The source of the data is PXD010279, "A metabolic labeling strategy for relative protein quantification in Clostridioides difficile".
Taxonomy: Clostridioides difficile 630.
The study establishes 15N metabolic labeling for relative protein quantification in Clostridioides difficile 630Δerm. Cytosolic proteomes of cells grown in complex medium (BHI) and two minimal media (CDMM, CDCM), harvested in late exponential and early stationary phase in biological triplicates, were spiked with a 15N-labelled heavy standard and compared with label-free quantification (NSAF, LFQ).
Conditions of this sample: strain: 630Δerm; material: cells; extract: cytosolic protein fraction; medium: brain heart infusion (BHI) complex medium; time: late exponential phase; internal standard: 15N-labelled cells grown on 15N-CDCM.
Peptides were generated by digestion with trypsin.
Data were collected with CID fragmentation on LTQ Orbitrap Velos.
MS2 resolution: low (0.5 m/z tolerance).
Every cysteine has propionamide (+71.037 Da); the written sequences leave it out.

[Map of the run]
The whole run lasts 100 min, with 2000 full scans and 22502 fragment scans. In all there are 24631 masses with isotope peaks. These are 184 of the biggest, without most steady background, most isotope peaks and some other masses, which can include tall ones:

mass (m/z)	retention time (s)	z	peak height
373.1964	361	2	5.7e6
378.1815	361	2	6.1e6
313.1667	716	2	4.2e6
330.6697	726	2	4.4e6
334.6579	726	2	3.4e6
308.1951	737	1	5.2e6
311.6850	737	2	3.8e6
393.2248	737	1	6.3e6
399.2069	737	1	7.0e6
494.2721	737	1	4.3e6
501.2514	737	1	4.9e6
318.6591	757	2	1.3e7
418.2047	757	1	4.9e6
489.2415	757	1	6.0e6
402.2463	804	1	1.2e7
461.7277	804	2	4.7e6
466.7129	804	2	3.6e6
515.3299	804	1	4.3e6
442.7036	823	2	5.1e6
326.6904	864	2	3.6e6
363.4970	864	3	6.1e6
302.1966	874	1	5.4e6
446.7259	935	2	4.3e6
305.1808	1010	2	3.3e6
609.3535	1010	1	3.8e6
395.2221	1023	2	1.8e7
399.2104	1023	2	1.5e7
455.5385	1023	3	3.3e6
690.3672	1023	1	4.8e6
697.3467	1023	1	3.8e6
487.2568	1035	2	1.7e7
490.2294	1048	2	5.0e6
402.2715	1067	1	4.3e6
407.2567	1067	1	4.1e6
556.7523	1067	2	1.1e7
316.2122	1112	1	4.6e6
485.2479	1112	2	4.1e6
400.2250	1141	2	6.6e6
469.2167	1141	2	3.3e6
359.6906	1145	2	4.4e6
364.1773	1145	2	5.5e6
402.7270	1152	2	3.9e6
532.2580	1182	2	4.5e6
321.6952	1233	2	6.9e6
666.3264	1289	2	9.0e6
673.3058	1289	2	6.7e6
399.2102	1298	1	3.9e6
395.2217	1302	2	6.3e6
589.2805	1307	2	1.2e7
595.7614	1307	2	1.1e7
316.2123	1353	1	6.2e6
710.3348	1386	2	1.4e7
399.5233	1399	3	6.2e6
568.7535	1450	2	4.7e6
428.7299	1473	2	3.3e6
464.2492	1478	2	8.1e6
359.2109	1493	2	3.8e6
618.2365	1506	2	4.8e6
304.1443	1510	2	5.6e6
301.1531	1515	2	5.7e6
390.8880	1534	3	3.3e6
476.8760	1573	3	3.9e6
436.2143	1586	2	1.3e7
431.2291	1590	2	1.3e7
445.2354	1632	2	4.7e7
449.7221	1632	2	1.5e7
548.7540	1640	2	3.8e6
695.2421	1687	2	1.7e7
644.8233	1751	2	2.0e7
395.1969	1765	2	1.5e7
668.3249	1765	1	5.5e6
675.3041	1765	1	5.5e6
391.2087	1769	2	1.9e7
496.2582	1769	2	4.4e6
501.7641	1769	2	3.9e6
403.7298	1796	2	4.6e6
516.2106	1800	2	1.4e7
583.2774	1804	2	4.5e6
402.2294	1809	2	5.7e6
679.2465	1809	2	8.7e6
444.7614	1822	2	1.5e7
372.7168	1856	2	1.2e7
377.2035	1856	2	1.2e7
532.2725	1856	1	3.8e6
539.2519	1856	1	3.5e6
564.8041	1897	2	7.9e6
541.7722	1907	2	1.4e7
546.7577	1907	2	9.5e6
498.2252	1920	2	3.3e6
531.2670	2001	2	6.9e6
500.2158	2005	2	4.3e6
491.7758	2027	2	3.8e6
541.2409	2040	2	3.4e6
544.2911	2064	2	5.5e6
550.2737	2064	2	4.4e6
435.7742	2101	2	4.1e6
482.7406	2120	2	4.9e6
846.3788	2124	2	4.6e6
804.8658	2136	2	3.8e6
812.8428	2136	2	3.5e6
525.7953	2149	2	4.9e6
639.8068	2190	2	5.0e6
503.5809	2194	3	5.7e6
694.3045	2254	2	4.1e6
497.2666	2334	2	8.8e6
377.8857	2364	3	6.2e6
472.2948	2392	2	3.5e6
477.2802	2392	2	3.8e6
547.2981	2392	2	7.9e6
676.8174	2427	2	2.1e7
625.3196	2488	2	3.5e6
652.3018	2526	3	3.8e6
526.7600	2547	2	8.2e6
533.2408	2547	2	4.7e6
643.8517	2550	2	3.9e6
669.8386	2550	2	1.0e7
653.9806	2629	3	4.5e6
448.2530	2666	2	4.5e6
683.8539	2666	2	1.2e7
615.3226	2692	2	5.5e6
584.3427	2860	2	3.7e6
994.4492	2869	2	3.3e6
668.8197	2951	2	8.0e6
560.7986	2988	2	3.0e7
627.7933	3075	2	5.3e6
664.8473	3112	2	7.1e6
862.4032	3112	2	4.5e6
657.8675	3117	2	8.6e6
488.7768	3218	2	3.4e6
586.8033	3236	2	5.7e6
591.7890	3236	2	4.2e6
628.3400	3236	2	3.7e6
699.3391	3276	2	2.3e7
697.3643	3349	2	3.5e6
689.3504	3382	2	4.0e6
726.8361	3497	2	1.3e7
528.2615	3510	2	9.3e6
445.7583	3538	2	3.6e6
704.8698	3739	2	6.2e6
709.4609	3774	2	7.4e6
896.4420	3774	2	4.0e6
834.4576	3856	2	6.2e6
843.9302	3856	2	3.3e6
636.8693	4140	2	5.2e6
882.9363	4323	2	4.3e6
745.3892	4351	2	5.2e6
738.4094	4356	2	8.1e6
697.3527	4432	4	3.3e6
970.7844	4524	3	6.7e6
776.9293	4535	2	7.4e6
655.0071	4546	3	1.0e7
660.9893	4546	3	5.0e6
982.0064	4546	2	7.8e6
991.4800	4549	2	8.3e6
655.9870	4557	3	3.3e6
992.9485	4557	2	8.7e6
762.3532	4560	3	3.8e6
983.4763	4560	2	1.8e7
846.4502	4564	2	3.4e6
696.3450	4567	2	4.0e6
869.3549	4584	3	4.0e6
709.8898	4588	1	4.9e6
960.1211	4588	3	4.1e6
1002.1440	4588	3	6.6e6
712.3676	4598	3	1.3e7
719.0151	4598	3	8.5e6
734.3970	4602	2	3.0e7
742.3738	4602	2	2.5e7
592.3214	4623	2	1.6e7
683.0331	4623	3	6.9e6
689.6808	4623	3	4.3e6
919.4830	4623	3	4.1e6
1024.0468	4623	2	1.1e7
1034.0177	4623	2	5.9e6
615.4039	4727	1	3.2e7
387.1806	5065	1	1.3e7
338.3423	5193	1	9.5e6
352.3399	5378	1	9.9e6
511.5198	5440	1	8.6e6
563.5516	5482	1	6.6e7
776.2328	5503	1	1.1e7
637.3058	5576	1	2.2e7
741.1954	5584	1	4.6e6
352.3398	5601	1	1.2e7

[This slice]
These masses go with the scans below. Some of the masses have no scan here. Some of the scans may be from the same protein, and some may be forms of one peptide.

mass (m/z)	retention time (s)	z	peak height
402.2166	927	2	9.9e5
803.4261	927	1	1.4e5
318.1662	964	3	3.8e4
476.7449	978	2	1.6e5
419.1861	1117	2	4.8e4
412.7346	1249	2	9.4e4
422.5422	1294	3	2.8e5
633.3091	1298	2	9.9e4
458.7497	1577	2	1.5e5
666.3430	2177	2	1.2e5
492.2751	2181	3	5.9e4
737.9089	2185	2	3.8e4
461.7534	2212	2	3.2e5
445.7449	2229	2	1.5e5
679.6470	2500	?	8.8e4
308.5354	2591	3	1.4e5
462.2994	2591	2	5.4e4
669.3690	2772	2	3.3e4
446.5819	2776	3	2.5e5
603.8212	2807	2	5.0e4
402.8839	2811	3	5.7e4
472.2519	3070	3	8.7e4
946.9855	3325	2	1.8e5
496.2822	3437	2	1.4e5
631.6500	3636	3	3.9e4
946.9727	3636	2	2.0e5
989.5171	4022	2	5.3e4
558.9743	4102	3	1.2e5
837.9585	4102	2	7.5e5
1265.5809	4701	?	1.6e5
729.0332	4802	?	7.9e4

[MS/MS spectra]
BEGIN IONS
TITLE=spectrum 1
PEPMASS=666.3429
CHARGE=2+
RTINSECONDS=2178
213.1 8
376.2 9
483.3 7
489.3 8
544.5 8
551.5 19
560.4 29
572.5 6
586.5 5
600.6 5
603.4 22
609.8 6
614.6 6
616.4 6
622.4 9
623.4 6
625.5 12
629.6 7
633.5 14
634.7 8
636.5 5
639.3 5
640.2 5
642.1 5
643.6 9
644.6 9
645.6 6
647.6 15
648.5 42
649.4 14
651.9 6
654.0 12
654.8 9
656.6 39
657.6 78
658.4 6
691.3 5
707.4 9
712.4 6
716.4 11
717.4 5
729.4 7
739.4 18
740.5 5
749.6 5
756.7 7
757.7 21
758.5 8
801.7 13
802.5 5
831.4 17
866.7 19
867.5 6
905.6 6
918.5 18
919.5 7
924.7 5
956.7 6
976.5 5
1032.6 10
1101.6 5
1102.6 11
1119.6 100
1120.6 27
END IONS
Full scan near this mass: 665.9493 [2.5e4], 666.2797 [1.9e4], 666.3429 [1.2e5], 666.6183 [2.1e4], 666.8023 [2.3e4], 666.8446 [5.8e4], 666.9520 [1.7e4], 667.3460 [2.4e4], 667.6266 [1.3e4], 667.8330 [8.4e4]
Peak assignments:
376.2  y3
489.3  y4
603.4  y5
716.4  y6
831.4  y7
918.5  y8
1032.6  y9
1119.6  y10
560.4  y10++
213.1  b2
616.4  b6
729.4  b7
1101.6  y10-H2O
1102.6  y10-NH3
483.3  b5-H2O
712.4  b7-NH3
657.6  parent-H2O++
717.4  y6 isotope
919.5  y8 isotope
1120.6  y10 isotope
Call: LVSNSDINLNDK (almost certain, 99%)
From: Threonine synthase (thrC, Q185Q9)

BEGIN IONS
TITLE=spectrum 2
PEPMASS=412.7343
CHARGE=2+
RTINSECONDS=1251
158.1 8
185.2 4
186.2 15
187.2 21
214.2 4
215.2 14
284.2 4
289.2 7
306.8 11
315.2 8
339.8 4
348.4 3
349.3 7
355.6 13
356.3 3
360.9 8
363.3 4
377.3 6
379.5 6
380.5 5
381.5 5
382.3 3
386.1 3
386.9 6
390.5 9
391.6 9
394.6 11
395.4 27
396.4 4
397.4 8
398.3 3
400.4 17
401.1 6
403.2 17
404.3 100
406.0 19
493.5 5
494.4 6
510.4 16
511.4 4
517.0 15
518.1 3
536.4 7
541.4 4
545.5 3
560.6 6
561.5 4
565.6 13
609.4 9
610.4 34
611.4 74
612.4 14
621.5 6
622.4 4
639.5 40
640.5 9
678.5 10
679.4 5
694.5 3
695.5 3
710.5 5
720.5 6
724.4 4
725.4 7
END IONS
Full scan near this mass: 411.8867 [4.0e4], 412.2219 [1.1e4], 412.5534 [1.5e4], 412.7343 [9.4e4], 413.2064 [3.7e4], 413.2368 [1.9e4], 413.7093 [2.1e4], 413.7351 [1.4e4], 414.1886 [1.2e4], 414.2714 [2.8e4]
Peak assignments:
284.2  y2
397.4  y3
510.4  y4
639.5  y5
710.5  y6
186.2  b2
315.2  b3
541.4  b5
678.5  b6
621.5  y5-H2O
158.1  a2
511.4  y4 isotope
640.5  y5 isotope
679.4  b6 isotope
Call: NAEILHK (almost certain, 99%)
From: Threonine synthase (thrC, Q185Q9)

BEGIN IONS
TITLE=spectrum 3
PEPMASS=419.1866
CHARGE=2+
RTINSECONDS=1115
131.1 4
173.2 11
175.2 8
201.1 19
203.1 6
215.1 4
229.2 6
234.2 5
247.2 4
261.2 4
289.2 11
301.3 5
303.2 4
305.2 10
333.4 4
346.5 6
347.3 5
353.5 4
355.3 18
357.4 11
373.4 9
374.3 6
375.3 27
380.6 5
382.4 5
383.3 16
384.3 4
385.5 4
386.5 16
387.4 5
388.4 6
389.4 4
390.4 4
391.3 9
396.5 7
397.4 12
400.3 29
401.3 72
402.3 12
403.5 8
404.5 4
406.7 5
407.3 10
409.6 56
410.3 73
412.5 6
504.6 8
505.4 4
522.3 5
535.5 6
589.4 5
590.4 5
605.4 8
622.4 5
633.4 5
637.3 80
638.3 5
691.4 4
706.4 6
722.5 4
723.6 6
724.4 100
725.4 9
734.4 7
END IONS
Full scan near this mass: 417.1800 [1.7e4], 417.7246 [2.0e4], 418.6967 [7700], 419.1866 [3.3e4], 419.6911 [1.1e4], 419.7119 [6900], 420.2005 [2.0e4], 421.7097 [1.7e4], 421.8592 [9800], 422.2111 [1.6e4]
Peak assignments:
407.3  y3
522.3  y4
637.3  y5
724.4  y6
201.1  b2
691.4  b6
706.4  y6-H2O
173.2  a2
410.3  parent-H2O++
638.3  y5 isotope
725.4  y6 isotope
Call: ISDDMEK (more likely than not, 70%)
From: Threonine synthase (thrC, Q185Q9), if the peptide is right

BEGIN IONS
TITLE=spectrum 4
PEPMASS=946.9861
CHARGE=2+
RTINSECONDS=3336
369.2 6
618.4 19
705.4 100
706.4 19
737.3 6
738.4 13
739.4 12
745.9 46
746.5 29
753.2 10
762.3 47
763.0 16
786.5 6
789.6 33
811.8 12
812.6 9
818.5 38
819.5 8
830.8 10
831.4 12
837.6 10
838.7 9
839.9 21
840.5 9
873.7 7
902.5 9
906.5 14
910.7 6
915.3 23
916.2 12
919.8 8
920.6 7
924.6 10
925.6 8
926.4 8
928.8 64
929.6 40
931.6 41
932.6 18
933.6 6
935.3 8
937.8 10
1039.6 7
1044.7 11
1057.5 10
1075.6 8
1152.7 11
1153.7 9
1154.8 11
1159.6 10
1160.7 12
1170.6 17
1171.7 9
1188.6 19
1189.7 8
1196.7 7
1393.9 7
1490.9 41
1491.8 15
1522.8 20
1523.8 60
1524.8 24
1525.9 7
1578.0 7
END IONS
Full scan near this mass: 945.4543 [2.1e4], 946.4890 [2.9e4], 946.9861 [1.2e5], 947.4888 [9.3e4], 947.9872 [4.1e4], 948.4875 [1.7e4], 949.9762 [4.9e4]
Peak assignments:
618.4  y5
705.4  y6
818.5  y7
931.6  y8
1044.7  y9
1159.6  y10
1393.9  y12
1490.9  y13
745.9  y13++
1578.0  y14
789.6  y14++
839.9  y15++
1075.6  b10
1188.6  b11
831.4  b8-H2O
1057.5  b10-H2O
1170.6  b11-H2O
1160.7  a11
819.5  y7 isotope
932.6  y8 isotope
1171.7  b11-H2O isotope
1189.7  b11 isotope
1491.8  y13 isotope
Call: LTTSPSM(+15.99)DILISSNLER (almost certain, 99%)
From: Threonine synthase (thrC, Q185Q9)

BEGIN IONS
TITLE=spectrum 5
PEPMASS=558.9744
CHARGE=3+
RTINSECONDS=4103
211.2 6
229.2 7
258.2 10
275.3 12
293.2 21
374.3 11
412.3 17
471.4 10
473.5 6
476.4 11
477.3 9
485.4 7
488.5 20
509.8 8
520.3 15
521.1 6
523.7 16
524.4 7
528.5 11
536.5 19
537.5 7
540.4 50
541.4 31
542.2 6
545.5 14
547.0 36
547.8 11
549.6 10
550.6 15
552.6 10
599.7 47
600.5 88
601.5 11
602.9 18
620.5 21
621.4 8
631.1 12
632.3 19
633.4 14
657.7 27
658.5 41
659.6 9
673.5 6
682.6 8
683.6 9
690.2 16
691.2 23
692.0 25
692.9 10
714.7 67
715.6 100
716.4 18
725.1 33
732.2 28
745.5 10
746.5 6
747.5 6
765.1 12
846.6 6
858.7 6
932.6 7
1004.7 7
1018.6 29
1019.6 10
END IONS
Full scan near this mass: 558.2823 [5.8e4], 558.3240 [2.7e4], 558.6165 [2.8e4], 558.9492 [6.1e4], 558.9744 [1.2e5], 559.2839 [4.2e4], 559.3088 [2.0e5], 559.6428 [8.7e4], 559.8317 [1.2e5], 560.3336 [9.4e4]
Peak assignments:
275.3  y2
374.3  y3
471.4  y4
657.7  y6
714.7  y7
528.5  y10++
725.1  y13++
473.5  b4
620.5  b5
846.6  b7
1018.6  b9
602.9  b11++
765.1  b14++
550.6  b10-H2O++
692.0  b13-H2O++
621.4  b5 isotope
1019.6  b9 isotope
Call: IIVFFPEDGVSPVQK (almost certain, 99%)
From: Threonine synthase (thrC, Q185Q9)

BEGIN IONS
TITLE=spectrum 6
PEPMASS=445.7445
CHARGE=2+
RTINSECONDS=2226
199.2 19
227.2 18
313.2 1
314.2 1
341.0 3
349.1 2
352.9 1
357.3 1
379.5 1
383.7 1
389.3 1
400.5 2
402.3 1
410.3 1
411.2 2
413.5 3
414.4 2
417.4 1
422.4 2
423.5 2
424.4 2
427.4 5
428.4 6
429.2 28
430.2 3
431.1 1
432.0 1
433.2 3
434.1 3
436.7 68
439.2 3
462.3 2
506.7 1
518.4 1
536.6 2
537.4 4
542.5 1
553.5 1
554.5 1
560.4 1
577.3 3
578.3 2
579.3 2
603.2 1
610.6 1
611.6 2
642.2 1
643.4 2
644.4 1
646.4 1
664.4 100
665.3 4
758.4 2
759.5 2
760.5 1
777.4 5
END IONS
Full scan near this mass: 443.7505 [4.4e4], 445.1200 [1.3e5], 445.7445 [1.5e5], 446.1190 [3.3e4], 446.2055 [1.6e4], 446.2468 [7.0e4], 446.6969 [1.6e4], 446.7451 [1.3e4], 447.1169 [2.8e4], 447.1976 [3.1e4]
Peak assignments:
462.3  y4
577.3  y5
664.4  y6
777.4  y7
227.2  b2
429.2  b4
199.2  a2
436.7  parent-H2O++
430.2  b4 isotope
665.3  y6 isotope
Call: LLSDLSDK (almost certain, 99%)
From: Threonine synthase (thrC, Q185Q9)

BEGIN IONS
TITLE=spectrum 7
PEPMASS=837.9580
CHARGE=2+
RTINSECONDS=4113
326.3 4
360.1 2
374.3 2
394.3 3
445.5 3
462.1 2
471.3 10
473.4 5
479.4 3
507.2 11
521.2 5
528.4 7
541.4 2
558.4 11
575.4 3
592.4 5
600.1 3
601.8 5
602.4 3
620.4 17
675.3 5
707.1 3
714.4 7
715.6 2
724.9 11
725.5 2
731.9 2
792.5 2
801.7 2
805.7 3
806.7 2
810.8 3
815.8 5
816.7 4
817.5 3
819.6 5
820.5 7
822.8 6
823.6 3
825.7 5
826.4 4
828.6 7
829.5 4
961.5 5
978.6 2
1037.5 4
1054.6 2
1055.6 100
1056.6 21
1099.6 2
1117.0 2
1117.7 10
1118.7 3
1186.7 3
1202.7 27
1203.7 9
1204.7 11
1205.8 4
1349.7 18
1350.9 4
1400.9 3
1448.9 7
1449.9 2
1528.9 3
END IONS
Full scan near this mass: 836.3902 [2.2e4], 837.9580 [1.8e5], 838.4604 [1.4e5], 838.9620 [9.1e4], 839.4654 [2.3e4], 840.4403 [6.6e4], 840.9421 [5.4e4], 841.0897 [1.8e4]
Same neutral mass as scan 5, in a different charge state and at about the same time. Shared peaks include scan 5's b4, b5, y3, y4, y7, y10++ and y13++.
Peak assignments:
374.3  y3
471.3  y4
558.4  y5
714.4  y7
1055.6  y10
528.4  y10++
1202.7  y11
1349.7  y12
1448.9  y13
724.9  y13++
326.3  b3
473.4  b4
620.4  b5
961.5  b8
1117.7  b10
1204.7  b11
1400.9  b13
1528.9  b14
541.4  y5-NH3
1037.5  y10-H2O
602.4  b5-H2O
1099.6  b10-H2O
1186.7  b11-H2O
445.5  a4
592.4  a5
715.6  y7 isotope
1056.6  y10 isotope
1118.7  b10 isotope
1203.7  y11 isotope
1205.8  b11 isotope
1350.9  y12 isotope
1449.9  y13 isotope
Call: IIVFFPEDGVSPVQK (almost certain, 99%)
From: Threonine synthase (thrC, Q185Q9)

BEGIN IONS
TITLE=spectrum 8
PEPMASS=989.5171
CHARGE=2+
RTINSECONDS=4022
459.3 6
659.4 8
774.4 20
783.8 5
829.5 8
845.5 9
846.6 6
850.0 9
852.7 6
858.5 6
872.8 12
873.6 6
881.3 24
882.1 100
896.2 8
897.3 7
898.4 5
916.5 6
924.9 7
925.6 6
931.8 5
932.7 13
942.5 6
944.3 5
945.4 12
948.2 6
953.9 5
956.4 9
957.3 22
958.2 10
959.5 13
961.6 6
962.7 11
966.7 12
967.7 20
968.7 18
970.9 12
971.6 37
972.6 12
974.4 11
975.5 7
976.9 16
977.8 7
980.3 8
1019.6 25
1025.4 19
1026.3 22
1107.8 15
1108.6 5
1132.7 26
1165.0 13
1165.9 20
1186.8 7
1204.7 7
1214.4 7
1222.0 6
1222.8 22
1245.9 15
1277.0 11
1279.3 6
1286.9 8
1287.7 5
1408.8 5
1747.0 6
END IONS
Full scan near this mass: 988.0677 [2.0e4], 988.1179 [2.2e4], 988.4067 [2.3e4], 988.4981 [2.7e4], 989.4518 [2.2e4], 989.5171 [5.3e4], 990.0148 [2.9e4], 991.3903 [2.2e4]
Peak assignments:
459.3  y4
659.4  y6
774.4  y7
845.5  y8
932.7  y9
1019.6  y10
1132.7  y11
1245.9  y12
1408.8  y13
959.5  b8
1204.7  b11
1747.0  b16
829.5  b7-NH3
942.5  b8-NH3
1186.8  b11-H2O
Call: LLDNNYILSSAN(+0.98)SINIGR (highly likely, 95%)
From: Threonine synthase (thrC, Q185Q9)

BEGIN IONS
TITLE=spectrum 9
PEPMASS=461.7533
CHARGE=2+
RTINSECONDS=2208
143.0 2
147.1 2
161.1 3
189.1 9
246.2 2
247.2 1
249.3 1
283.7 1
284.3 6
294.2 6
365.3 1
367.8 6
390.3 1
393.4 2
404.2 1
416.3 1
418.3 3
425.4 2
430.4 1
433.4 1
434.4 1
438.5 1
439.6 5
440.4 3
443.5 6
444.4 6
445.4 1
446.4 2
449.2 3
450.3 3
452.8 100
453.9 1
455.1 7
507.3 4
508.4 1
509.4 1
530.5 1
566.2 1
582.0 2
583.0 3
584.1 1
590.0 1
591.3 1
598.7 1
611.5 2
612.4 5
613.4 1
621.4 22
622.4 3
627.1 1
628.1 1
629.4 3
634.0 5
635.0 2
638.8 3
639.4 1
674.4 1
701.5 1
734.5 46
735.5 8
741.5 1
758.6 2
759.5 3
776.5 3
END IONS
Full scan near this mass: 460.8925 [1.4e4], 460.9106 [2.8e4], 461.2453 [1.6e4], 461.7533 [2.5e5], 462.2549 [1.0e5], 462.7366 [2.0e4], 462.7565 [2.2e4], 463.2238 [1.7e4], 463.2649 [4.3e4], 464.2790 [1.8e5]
Peak assignments:
294.2  y2
507.3  y4
621.4  y5
734.5  y6
367.8  y6++
418.3  y7++
189.1  b2
629.4  b6
776.5  b7
284.3  b3-H2O
612.4  b6-NH3
759.5  b7-NH3
161.1  a2
452.8  parent-H2O++
508.4  y4 isotope
613.4  b6-NH3 isotope
622.4  y5 isotope
735.5  y6 isotope
Call: STINNVFK (almost certain, 99%)
From: Threonine synthase (thrC, Q185Q9)

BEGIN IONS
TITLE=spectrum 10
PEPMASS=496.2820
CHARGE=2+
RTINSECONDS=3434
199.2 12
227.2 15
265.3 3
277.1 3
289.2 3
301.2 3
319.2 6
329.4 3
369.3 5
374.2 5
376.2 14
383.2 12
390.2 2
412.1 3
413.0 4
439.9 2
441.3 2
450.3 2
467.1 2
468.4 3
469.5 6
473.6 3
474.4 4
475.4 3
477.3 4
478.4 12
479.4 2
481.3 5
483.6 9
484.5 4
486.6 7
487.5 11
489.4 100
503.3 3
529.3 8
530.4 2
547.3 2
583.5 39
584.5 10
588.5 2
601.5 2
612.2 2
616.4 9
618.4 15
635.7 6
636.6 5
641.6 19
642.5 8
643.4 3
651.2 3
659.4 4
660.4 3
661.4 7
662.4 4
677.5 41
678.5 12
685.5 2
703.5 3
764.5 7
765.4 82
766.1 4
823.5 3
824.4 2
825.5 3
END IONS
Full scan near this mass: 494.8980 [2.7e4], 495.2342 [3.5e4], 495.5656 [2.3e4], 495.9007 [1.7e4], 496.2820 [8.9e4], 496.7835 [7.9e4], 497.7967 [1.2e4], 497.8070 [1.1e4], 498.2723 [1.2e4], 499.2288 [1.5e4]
Peak assignments:
289.2  y2
376.2  y3
489.4  y4
618.4  y5
765.4  y6
383.2  y6++
227.2  b2
503.3  b4
616.4  b5
703.5  b6
685.5  b6-H2O
199.2  a2
487.5  parent-H2O++
Call: LLFEISNR (almost certain, 99%)
From: Threonine synthase (thrC, Q185Q9)

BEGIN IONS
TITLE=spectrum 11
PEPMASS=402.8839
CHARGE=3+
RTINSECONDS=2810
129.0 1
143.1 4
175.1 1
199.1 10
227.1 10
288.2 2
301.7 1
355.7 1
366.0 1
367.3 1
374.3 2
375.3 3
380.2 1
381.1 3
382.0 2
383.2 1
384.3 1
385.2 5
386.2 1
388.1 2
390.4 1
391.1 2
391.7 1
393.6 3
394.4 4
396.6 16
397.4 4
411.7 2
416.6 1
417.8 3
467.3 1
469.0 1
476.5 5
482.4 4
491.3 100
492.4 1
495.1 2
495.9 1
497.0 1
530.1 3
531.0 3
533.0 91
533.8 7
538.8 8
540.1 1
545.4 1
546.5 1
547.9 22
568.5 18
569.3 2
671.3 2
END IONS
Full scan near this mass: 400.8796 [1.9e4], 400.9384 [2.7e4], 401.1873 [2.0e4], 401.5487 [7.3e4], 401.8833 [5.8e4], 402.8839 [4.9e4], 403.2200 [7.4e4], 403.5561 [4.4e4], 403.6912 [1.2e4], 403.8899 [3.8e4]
Peak assignments:
375.3  y3
476.5  y8++
533.0  y9++
568.5  y10++
143.1  b2
385.2  b4
531.0  b10++
374.3  y6-H2O++
386.2  b4 isotope
Call: AALEGFKDIDK (almost certain, 99%)
From: Threonine synthase (thrC, Q185Q9)

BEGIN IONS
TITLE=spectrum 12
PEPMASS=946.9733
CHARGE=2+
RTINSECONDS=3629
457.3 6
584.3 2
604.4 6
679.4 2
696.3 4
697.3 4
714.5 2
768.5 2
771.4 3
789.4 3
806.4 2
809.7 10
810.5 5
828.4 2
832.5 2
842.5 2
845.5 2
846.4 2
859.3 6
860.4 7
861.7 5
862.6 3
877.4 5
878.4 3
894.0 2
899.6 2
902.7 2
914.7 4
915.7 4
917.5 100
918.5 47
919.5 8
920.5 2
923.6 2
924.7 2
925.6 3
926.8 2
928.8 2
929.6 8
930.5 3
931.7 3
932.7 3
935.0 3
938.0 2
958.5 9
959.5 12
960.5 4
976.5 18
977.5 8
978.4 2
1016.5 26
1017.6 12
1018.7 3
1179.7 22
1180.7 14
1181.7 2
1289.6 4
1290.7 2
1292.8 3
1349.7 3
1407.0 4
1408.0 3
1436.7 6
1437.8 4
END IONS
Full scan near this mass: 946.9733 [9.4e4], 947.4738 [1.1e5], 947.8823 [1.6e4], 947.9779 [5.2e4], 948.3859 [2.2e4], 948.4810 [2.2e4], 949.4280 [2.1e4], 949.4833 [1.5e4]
Peak assignments:
457.3  y4
604.4  y5
917.5  y8
1016.5  y9
1179.7  y10
1292.8  y11
1349.7  y12
714.5  b8
877.4  b9
976.5  b10
1289.6  b13
1436.7  b14
809.7  y15-H2O++
584.3  b7-NH3
696.3  b8-H2O
697.3  b8-NH3
859.3  b9-H2O
860.4  b9-NH3
958.5  b10-H2O
959.5  b10-NH3
938.0  parent-H2O++
878.4  b9 isotope
918.5  y8 isotope
960.5  b10-NH3 isotope
977.5  b10 isotope
1017.6  y9 isotope
1180.7  y10 isotope
1290.7  b13 isotope
1437.8  b14 isotope
Call: GISNDGGLYVPSEFPNVK (almost certain, 99%)
From: Threonine synthase (thrC, Q185Q9)

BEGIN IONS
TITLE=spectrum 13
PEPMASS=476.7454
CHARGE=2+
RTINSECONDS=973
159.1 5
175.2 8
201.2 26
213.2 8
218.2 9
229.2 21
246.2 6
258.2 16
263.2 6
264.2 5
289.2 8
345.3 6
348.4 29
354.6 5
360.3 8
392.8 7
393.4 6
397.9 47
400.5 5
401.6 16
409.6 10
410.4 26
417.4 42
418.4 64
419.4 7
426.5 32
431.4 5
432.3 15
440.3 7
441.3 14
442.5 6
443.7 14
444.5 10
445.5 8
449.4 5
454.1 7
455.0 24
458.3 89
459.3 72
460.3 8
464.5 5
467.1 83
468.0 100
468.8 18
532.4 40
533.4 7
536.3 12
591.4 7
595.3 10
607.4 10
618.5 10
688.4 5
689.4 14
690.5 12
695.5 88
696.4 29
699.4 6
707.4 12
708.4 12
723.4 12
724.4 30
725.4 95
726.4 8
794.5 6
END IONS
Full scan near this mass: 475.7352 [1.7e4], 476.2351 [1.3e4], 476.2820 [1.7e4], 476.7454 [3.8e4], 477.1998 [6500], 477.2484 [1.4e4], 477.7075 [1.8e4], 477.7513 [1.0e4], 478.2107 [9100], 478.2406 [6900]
Peak assignments:
175.2  y1
289.2  y2
417.4  y3
532.4  y4
695.5  y5
348.4  y5++
794.5  y6
397.9  y6++
426.5  y7++
159.1  b2
258.2  b3
536.3  b5
468.0  parent-H2O++
533.4  y4 isotope
696.4  y5 isotope
Call: TGVYDKNR (almost certain, 99%)
From: Threonine synthase (thrC, Q185Q9)

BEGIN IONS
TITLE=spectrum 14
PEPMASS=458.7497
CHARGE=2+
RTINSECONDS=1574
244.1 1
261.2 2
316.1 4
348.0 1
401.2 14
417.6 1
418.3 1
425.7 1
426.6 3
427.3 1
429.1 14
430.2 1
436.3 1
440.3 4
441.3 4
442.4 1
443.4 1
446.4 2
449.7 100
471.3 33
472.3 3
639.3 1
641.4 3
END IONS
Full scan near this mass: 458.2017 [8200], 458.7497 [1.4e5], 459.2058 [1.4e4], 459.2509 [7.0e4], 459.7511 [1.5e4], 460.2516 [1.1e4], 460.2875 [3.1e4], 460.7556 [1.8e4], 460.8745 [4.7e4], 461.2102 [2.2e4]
Peak assignments:
471.3  y4
641.4  y6
316.1  b3-NH3
429.1  b4-NH3
449.7  parent-H2O++
430.2  b4-NH3 isotope
472.3  y4 isotope
Call: QM(+15.99)GLPINK (highly likely, 90%)
From: Threonine synthase (thrC, Q185Q9)

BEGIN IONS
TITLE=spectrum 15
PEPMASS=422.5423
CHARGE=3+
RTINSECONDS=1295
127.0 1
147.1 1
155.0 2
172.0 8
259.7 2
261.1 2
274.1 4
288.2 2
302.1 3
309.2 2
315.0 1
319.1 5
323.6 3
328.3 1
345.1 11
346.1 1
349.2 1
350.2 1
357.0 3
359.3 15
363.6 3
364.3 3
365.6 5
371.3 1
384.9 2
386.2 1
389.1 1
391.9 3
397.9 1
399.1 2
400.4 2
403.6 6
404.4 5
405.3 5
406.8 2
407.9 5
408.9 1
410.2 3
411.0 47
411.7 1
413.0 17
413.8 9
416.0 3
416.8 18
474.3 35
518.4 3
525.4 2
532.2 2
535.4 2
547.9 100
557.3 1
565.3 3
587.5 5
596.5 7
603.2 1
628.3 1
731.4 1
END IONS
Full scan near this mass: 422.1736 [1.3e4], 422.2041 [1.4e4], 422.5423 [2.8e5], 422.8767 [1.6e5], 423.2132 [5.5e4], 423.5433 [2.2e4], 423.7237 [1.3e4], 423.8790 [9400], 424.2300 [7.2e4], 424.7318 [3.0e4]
Peak assignments:
518.4  y5
323.6  y6++
359.3  y7++
474.3  y9++
547.9  y10++
172.0  b2
319.1  b3
155.0  b2-NH3
532.2  b5-NH3
Call: GNFDDAQSGVKK (almost certain, 99%)
From: Threonine synthase (thrC, Q185Q9)

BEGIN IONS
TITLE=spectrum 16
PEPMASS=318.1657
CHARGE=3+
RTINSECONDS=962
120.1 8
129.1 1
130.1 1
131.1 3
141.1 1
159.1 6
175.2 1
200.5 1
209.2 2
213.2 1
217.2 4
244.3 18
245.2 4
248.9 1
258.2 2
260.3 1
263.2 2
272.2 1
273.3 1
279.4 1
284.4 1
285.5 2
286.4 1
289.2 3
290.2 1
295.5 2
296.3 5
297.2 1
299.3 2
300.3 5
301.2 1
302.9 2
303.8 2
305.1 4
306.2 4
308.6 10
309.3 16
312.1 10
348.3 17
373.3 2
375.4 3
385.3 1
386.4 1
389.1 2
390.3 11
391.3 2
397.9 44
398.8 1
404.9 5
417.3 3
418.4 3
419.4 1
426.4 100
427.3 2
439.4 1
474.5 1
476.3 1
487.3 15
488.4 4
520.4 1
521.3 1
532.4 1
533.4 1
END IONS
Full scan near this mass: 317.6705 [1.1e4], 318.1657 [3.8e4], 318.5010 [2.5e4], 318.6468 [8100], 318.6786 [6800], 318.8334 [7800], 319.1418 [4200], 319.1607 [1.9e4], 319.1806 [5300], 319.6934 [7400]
The same neutral mass as scan 13, in a different charge state and at about the same time. Recurring here: scan 13's b2, y2, y3, y5++, y6++ and y7++.
Peak assignments:
289.2  y2
417.3  y3
348.3  y5++
397.9  y6++
426.4  y7++
159.1  b2
131.1  a2
Call: TGVYDKNR (almost certain, 99%)
From: Threonine synthase (thrC, Q185Q9)

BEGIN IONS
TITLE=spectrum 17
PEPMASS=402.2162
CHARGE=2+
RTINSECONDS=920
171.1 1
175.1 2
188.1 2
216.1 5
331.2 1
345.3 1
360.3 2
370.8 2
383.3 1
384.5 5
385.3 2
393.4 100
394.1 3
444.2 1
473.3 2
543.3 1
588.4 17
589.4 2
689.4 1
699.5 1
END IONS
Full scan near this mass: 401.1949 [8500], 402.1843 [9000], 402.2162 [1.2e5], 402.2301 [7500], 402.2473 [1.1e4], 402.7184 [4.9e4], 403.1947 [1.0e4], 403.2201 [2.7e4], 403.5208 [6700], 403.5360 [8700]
Peak assignments:
360.3  y3
473.3  y4
588.4  y5
216.1  b2
444.2  b4
543.3  b5
188.1  a2
393.4  parent-H2O++
589.4  y5 isotope
Call: NTDIVNK (almost certain, 99%)
From: Threonine synthase (thrC, Q185Q9)

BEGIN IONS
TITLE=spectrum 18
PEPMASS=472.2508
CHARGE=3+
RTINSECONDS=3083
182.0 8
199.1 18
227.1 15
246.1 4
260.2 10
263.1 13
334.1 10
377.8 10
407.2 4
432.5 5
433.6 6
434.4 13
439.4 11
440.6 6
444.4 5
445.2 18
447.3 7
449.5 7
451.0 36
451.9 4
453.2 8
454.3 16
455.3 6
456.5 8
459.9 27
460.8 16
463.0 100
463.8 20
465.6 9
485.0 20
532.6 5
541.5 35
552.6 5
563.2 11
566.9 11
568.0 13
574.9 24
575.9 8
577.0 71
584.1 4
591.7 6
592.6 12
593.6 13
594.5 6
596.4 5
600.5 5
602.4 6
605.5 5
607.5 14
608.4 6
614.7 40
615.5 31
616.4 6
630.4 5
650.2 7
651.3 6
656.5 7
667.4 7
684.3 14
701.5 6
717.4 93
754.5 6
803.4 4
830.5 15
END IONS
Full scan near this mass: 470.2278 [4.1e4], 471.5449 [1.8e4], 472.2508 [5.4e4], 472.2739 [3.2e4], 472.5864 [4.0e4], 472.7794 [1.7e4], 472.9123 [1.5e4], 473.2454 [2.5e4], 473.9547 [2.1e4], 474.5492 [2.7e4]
Peak assignments:
260.2  y2
607.5  y5
754.5  y6
377.8  y6++
434.4  y7++
485.0  y8++
541.5  y9++
577.0  y10++
263.1  b2
334.1  b3
447.3  b4
453.2  b8++
568.0  y10-H2O++
608.4  y5 isotope
Call: DM(+15.99)ALTIM(+15.99)PHLLK (almost certain, 99%)
From: Threonine synthase (thrC, Q185Q9)

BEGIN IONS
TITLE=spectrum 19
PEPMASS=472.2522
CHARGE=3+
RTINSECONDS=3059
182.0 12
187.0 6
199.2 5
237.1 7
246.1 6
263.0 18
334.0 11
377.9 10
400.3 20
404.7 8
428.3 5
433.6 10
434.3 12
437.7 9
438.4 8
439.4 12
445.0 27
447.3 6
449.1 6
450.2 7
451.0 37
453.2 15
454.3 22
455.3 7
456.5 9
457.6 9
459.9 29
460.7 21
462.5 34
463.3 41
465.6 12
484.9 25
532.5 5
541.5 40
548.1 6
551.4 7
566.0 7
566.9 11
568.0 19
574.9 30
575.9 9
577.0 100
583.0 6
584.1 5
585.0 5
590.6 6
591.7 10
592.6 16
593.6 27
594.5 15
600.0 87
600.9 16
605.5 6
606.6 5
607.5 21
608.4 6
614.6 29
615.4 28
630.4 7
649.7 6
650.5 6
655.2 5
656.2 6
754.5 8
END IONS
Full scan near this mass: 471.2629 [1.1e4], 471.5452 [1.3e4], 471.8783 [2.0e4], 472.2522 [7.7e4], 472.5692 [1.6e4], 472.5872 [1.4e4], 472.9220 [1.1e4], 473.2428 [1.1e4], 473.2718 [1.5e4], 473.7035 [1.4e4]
The same precursor as scan 18 and at about the same time. Recurring here: scan 18's b4, b8++, y5, y6, y6++, y8++, y9++ and y10++.
Peak assignments:
607.5  y5
754.5  y6
377.9  y6++
484.9  y8++
541.5  y9++
577.0  y10++
650.5  y11++
263.0  b2
334.0  b3
447.3  b4
548.1  b5
404.7  b7++
453.2  b8++
434.3  y7++ or y11+++
608.4  y5 isotope
Call: DM(+15.99)ALTIM(+15.99)PHLLK (almost certain, 99%)
From: Threonine synthase (thrC, Q185Q9)

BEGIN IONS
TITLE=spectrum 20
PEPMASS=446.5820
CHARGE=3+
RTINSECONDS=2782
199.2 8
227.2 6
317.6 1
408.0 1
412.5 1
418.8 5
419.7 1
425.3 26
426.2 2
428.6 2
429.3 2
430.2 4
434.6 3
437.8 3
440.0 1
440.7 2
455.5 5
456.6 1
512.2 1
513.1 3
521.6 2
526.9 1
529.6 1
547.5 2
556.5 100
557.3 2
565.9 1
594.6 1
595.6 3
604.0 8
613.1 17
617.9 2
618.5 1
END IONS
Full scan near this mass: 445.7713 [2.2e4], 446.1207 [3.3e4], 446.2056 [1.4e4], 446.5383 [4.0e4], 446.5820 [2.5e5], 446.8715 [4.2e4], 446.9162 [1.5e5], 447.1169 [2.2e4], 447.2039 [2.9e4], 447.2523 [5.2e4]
Peak assignments:
455.5  y8++
513.1  y9++
556.5  y10++
613.1  y11++
227.2  b2
604.0  y11-H2O++
199.2  a2
Call: LLSDLSDKGVYK (highly likely, 90%)
From: Threonine synthase (thrC, Q185Q9)

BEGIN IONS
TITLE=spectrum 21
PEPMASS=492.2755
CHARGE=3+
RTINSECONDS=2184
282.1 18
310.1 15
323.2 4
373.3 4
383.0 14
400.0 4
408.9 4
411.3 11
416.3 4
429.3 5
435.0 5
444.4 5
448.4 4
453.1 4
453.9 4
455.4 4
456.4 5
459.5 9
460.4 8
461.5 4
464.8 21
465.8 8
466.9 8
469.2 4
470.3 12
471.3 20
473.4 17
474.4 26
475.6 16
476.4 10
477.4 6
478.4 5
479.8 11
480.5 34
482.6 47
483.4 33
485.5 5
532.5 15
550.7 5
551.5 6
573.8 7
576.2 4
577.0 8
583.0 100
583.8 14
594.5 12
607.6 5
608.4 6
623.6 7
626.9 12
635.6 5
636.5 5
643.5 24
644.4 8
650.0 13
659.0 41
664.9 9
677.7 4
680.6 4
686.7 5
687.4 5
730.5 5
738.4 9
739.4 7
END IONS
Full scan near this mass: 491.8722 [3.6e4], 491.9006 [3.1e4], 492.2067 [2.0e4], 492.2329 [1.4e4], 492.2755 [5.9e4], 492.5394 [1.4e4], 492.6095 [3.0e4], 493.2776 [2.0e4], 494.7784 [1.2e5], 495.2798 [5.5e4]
Peak assignments:
444.4  y4
730.5  y7
594.5  y11++
659.0  y12++
473.4  y13+++
664.9  b13++
Call: GTEEKVTASQAIIK (highly likely, 90%)
From: Threonine synthase (thrC, Q185Q9)

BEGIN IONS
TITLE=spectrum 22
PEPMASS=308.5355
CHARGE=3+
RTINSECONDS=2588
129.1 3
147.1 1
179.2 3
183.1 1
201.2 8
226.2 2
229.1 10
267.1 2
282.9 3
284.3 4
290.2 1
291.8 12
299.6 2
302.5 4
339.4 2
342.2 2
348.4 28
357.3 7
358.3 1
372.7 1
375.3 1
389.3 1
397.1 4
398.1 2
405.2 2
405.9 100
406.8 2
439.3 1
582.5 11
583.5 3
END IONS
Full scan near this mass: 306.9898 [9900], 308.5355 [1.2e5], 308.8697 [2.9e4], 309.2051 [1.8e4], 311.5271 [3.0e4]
Peak assignments:
357.3  y3
179.2  y3++
582.5  y5
291.8  y5++
348.4  y6++
405.9  y7++
229.1  b2
284.3  b5++
129.1  y1-H2O
201.2  a2
302.5  parent-H2O+++
358.3  y3 isotope
583.5  y5 isotope
Call: IDIPKPIK (almost certain, 99%)
From: Threonine synthase (thrC, Q185Q9)

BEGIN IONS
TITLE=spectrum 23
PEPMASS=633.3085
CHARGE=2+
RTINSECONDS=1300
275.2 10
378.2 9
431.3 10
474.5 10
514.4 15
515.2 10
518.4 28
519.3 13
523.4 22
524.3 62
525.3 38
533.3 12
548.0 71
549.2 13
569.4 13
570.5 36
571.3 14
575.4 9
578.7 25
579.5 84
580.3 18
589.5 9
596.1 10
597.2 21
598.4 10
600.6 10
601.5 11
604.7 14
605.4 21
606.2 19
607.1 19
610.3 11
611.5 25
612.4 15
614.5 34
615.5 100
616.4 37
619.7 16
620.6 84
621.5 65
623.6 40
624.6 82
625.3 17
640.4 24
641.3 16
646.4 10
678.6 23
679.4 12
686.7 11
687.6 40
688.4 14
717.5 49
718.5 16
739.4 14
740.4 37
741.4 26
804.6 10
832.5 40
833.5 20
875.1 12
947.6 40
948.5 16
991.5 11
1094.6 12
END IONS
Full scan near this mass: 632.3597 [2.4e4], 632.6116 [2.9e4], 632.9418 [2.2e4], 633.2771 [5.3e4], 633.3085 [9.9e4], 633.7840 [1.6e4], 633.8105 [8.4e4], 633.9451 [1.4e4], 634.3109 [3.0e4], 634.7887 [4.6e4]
The same neutral mass as scan 15, at another charge and at about the same time. The peaks in common include that scan's y5, y9++ and y10++.
Peak assignments:
275.2  y2
431.3  y4
518.4  y5
646.4  y6
717.5  y7
832.5  y8
947.6  y9
474.5  y9++
1094.6  y10
548.0  y10++
991.5  b10
624.6  parent-H2O++
718.5  y7 isotope
833.5  y8 isotope
948.5  y9 isotope
Call: GNFDDAQSGVKK (almost certain, 99%)
From: Threonine synthase (thrC, Q185Q9)

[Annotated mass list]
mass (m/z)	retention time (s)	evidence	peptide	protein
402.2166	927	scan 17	NTDIVNK	thrC
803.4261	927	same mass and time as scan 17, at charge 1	NTDIVNK	thrC
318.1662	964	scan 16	TGVYDKNR	thrC
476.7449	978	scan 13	TGVYDKNR	thrC
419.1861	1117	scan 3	ISDDMEK (uncertain)	thrC, if the peptide is right
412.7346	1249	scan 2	NAEILHK	thrC
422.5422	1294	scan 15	GNFDDAQSGVKK	thrC
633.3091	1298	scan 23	GNFDDAQSGVKK	thrC
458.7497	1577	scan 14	QM(+15.99)GLPINK	thrC
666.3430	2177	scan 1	LVSNSDINLNDK	thrC
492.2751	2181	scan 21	GTEEKVTASQAIIK	thrC
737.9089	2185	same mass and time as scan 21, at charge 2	GTEEKVTASQAIIK	thrC
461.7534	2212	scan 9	STINNVFK	thrC
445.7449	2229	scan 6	LLSDLSDK	thrC
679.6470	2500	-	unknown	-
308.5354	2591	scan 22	IDIPKPIK	thrC
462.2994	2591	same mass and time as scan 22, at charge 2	IDIPKPIK	thrC
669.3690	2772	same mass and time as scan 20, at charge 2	LLSDLSDKGVYK	thrC
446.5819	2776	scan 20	LLSDLSDKGVYK	thrC
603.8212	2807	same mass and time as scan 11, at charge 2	AALEGFKDIDK	thrC
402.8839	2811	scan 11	AALEGFKDIDK	thrC
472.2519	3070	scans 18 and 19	DM(+15.99)ALTIM(+15.99)PHLLK	thrC
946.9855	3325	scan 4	LTTSPSM(+15.99)DILISSNLER	thrC
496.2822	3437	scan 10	LLFEISNR	thrC
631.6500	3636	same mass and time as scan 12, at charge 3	GISNDGGLYVPSEFPNVK	thrC
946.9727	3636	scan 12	GISNDGGLYVPSEFPNVK	thrC
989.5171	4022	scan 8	LLDNNYILSSAN(+0.98)SINIGR	thrC
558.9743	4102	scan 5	IIVFFPEDGVSPVQK	thrC
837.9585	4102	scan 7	IIVFFPEDGVSPVQK	thrC
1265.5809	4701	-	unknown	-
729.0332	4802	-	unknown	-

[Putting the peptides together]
- Scans 1, 2, 4, 5, 6, 7, 8, 9, 10, 11, 12, 13, 14, 15, 16, 17, 18, 19, 20, 21, 22 and 23: 18 peptides of Threonine synthase (thrC, Q185Q9). These scans cover residues 8-39, 111-122, 147-157, 160-174, 192-203, 214-231, 246-257, 278-285, 302-309, 313-356, 380-387, 458-465 and 469-475 of its 493 residues. Scan 3 may belong here too.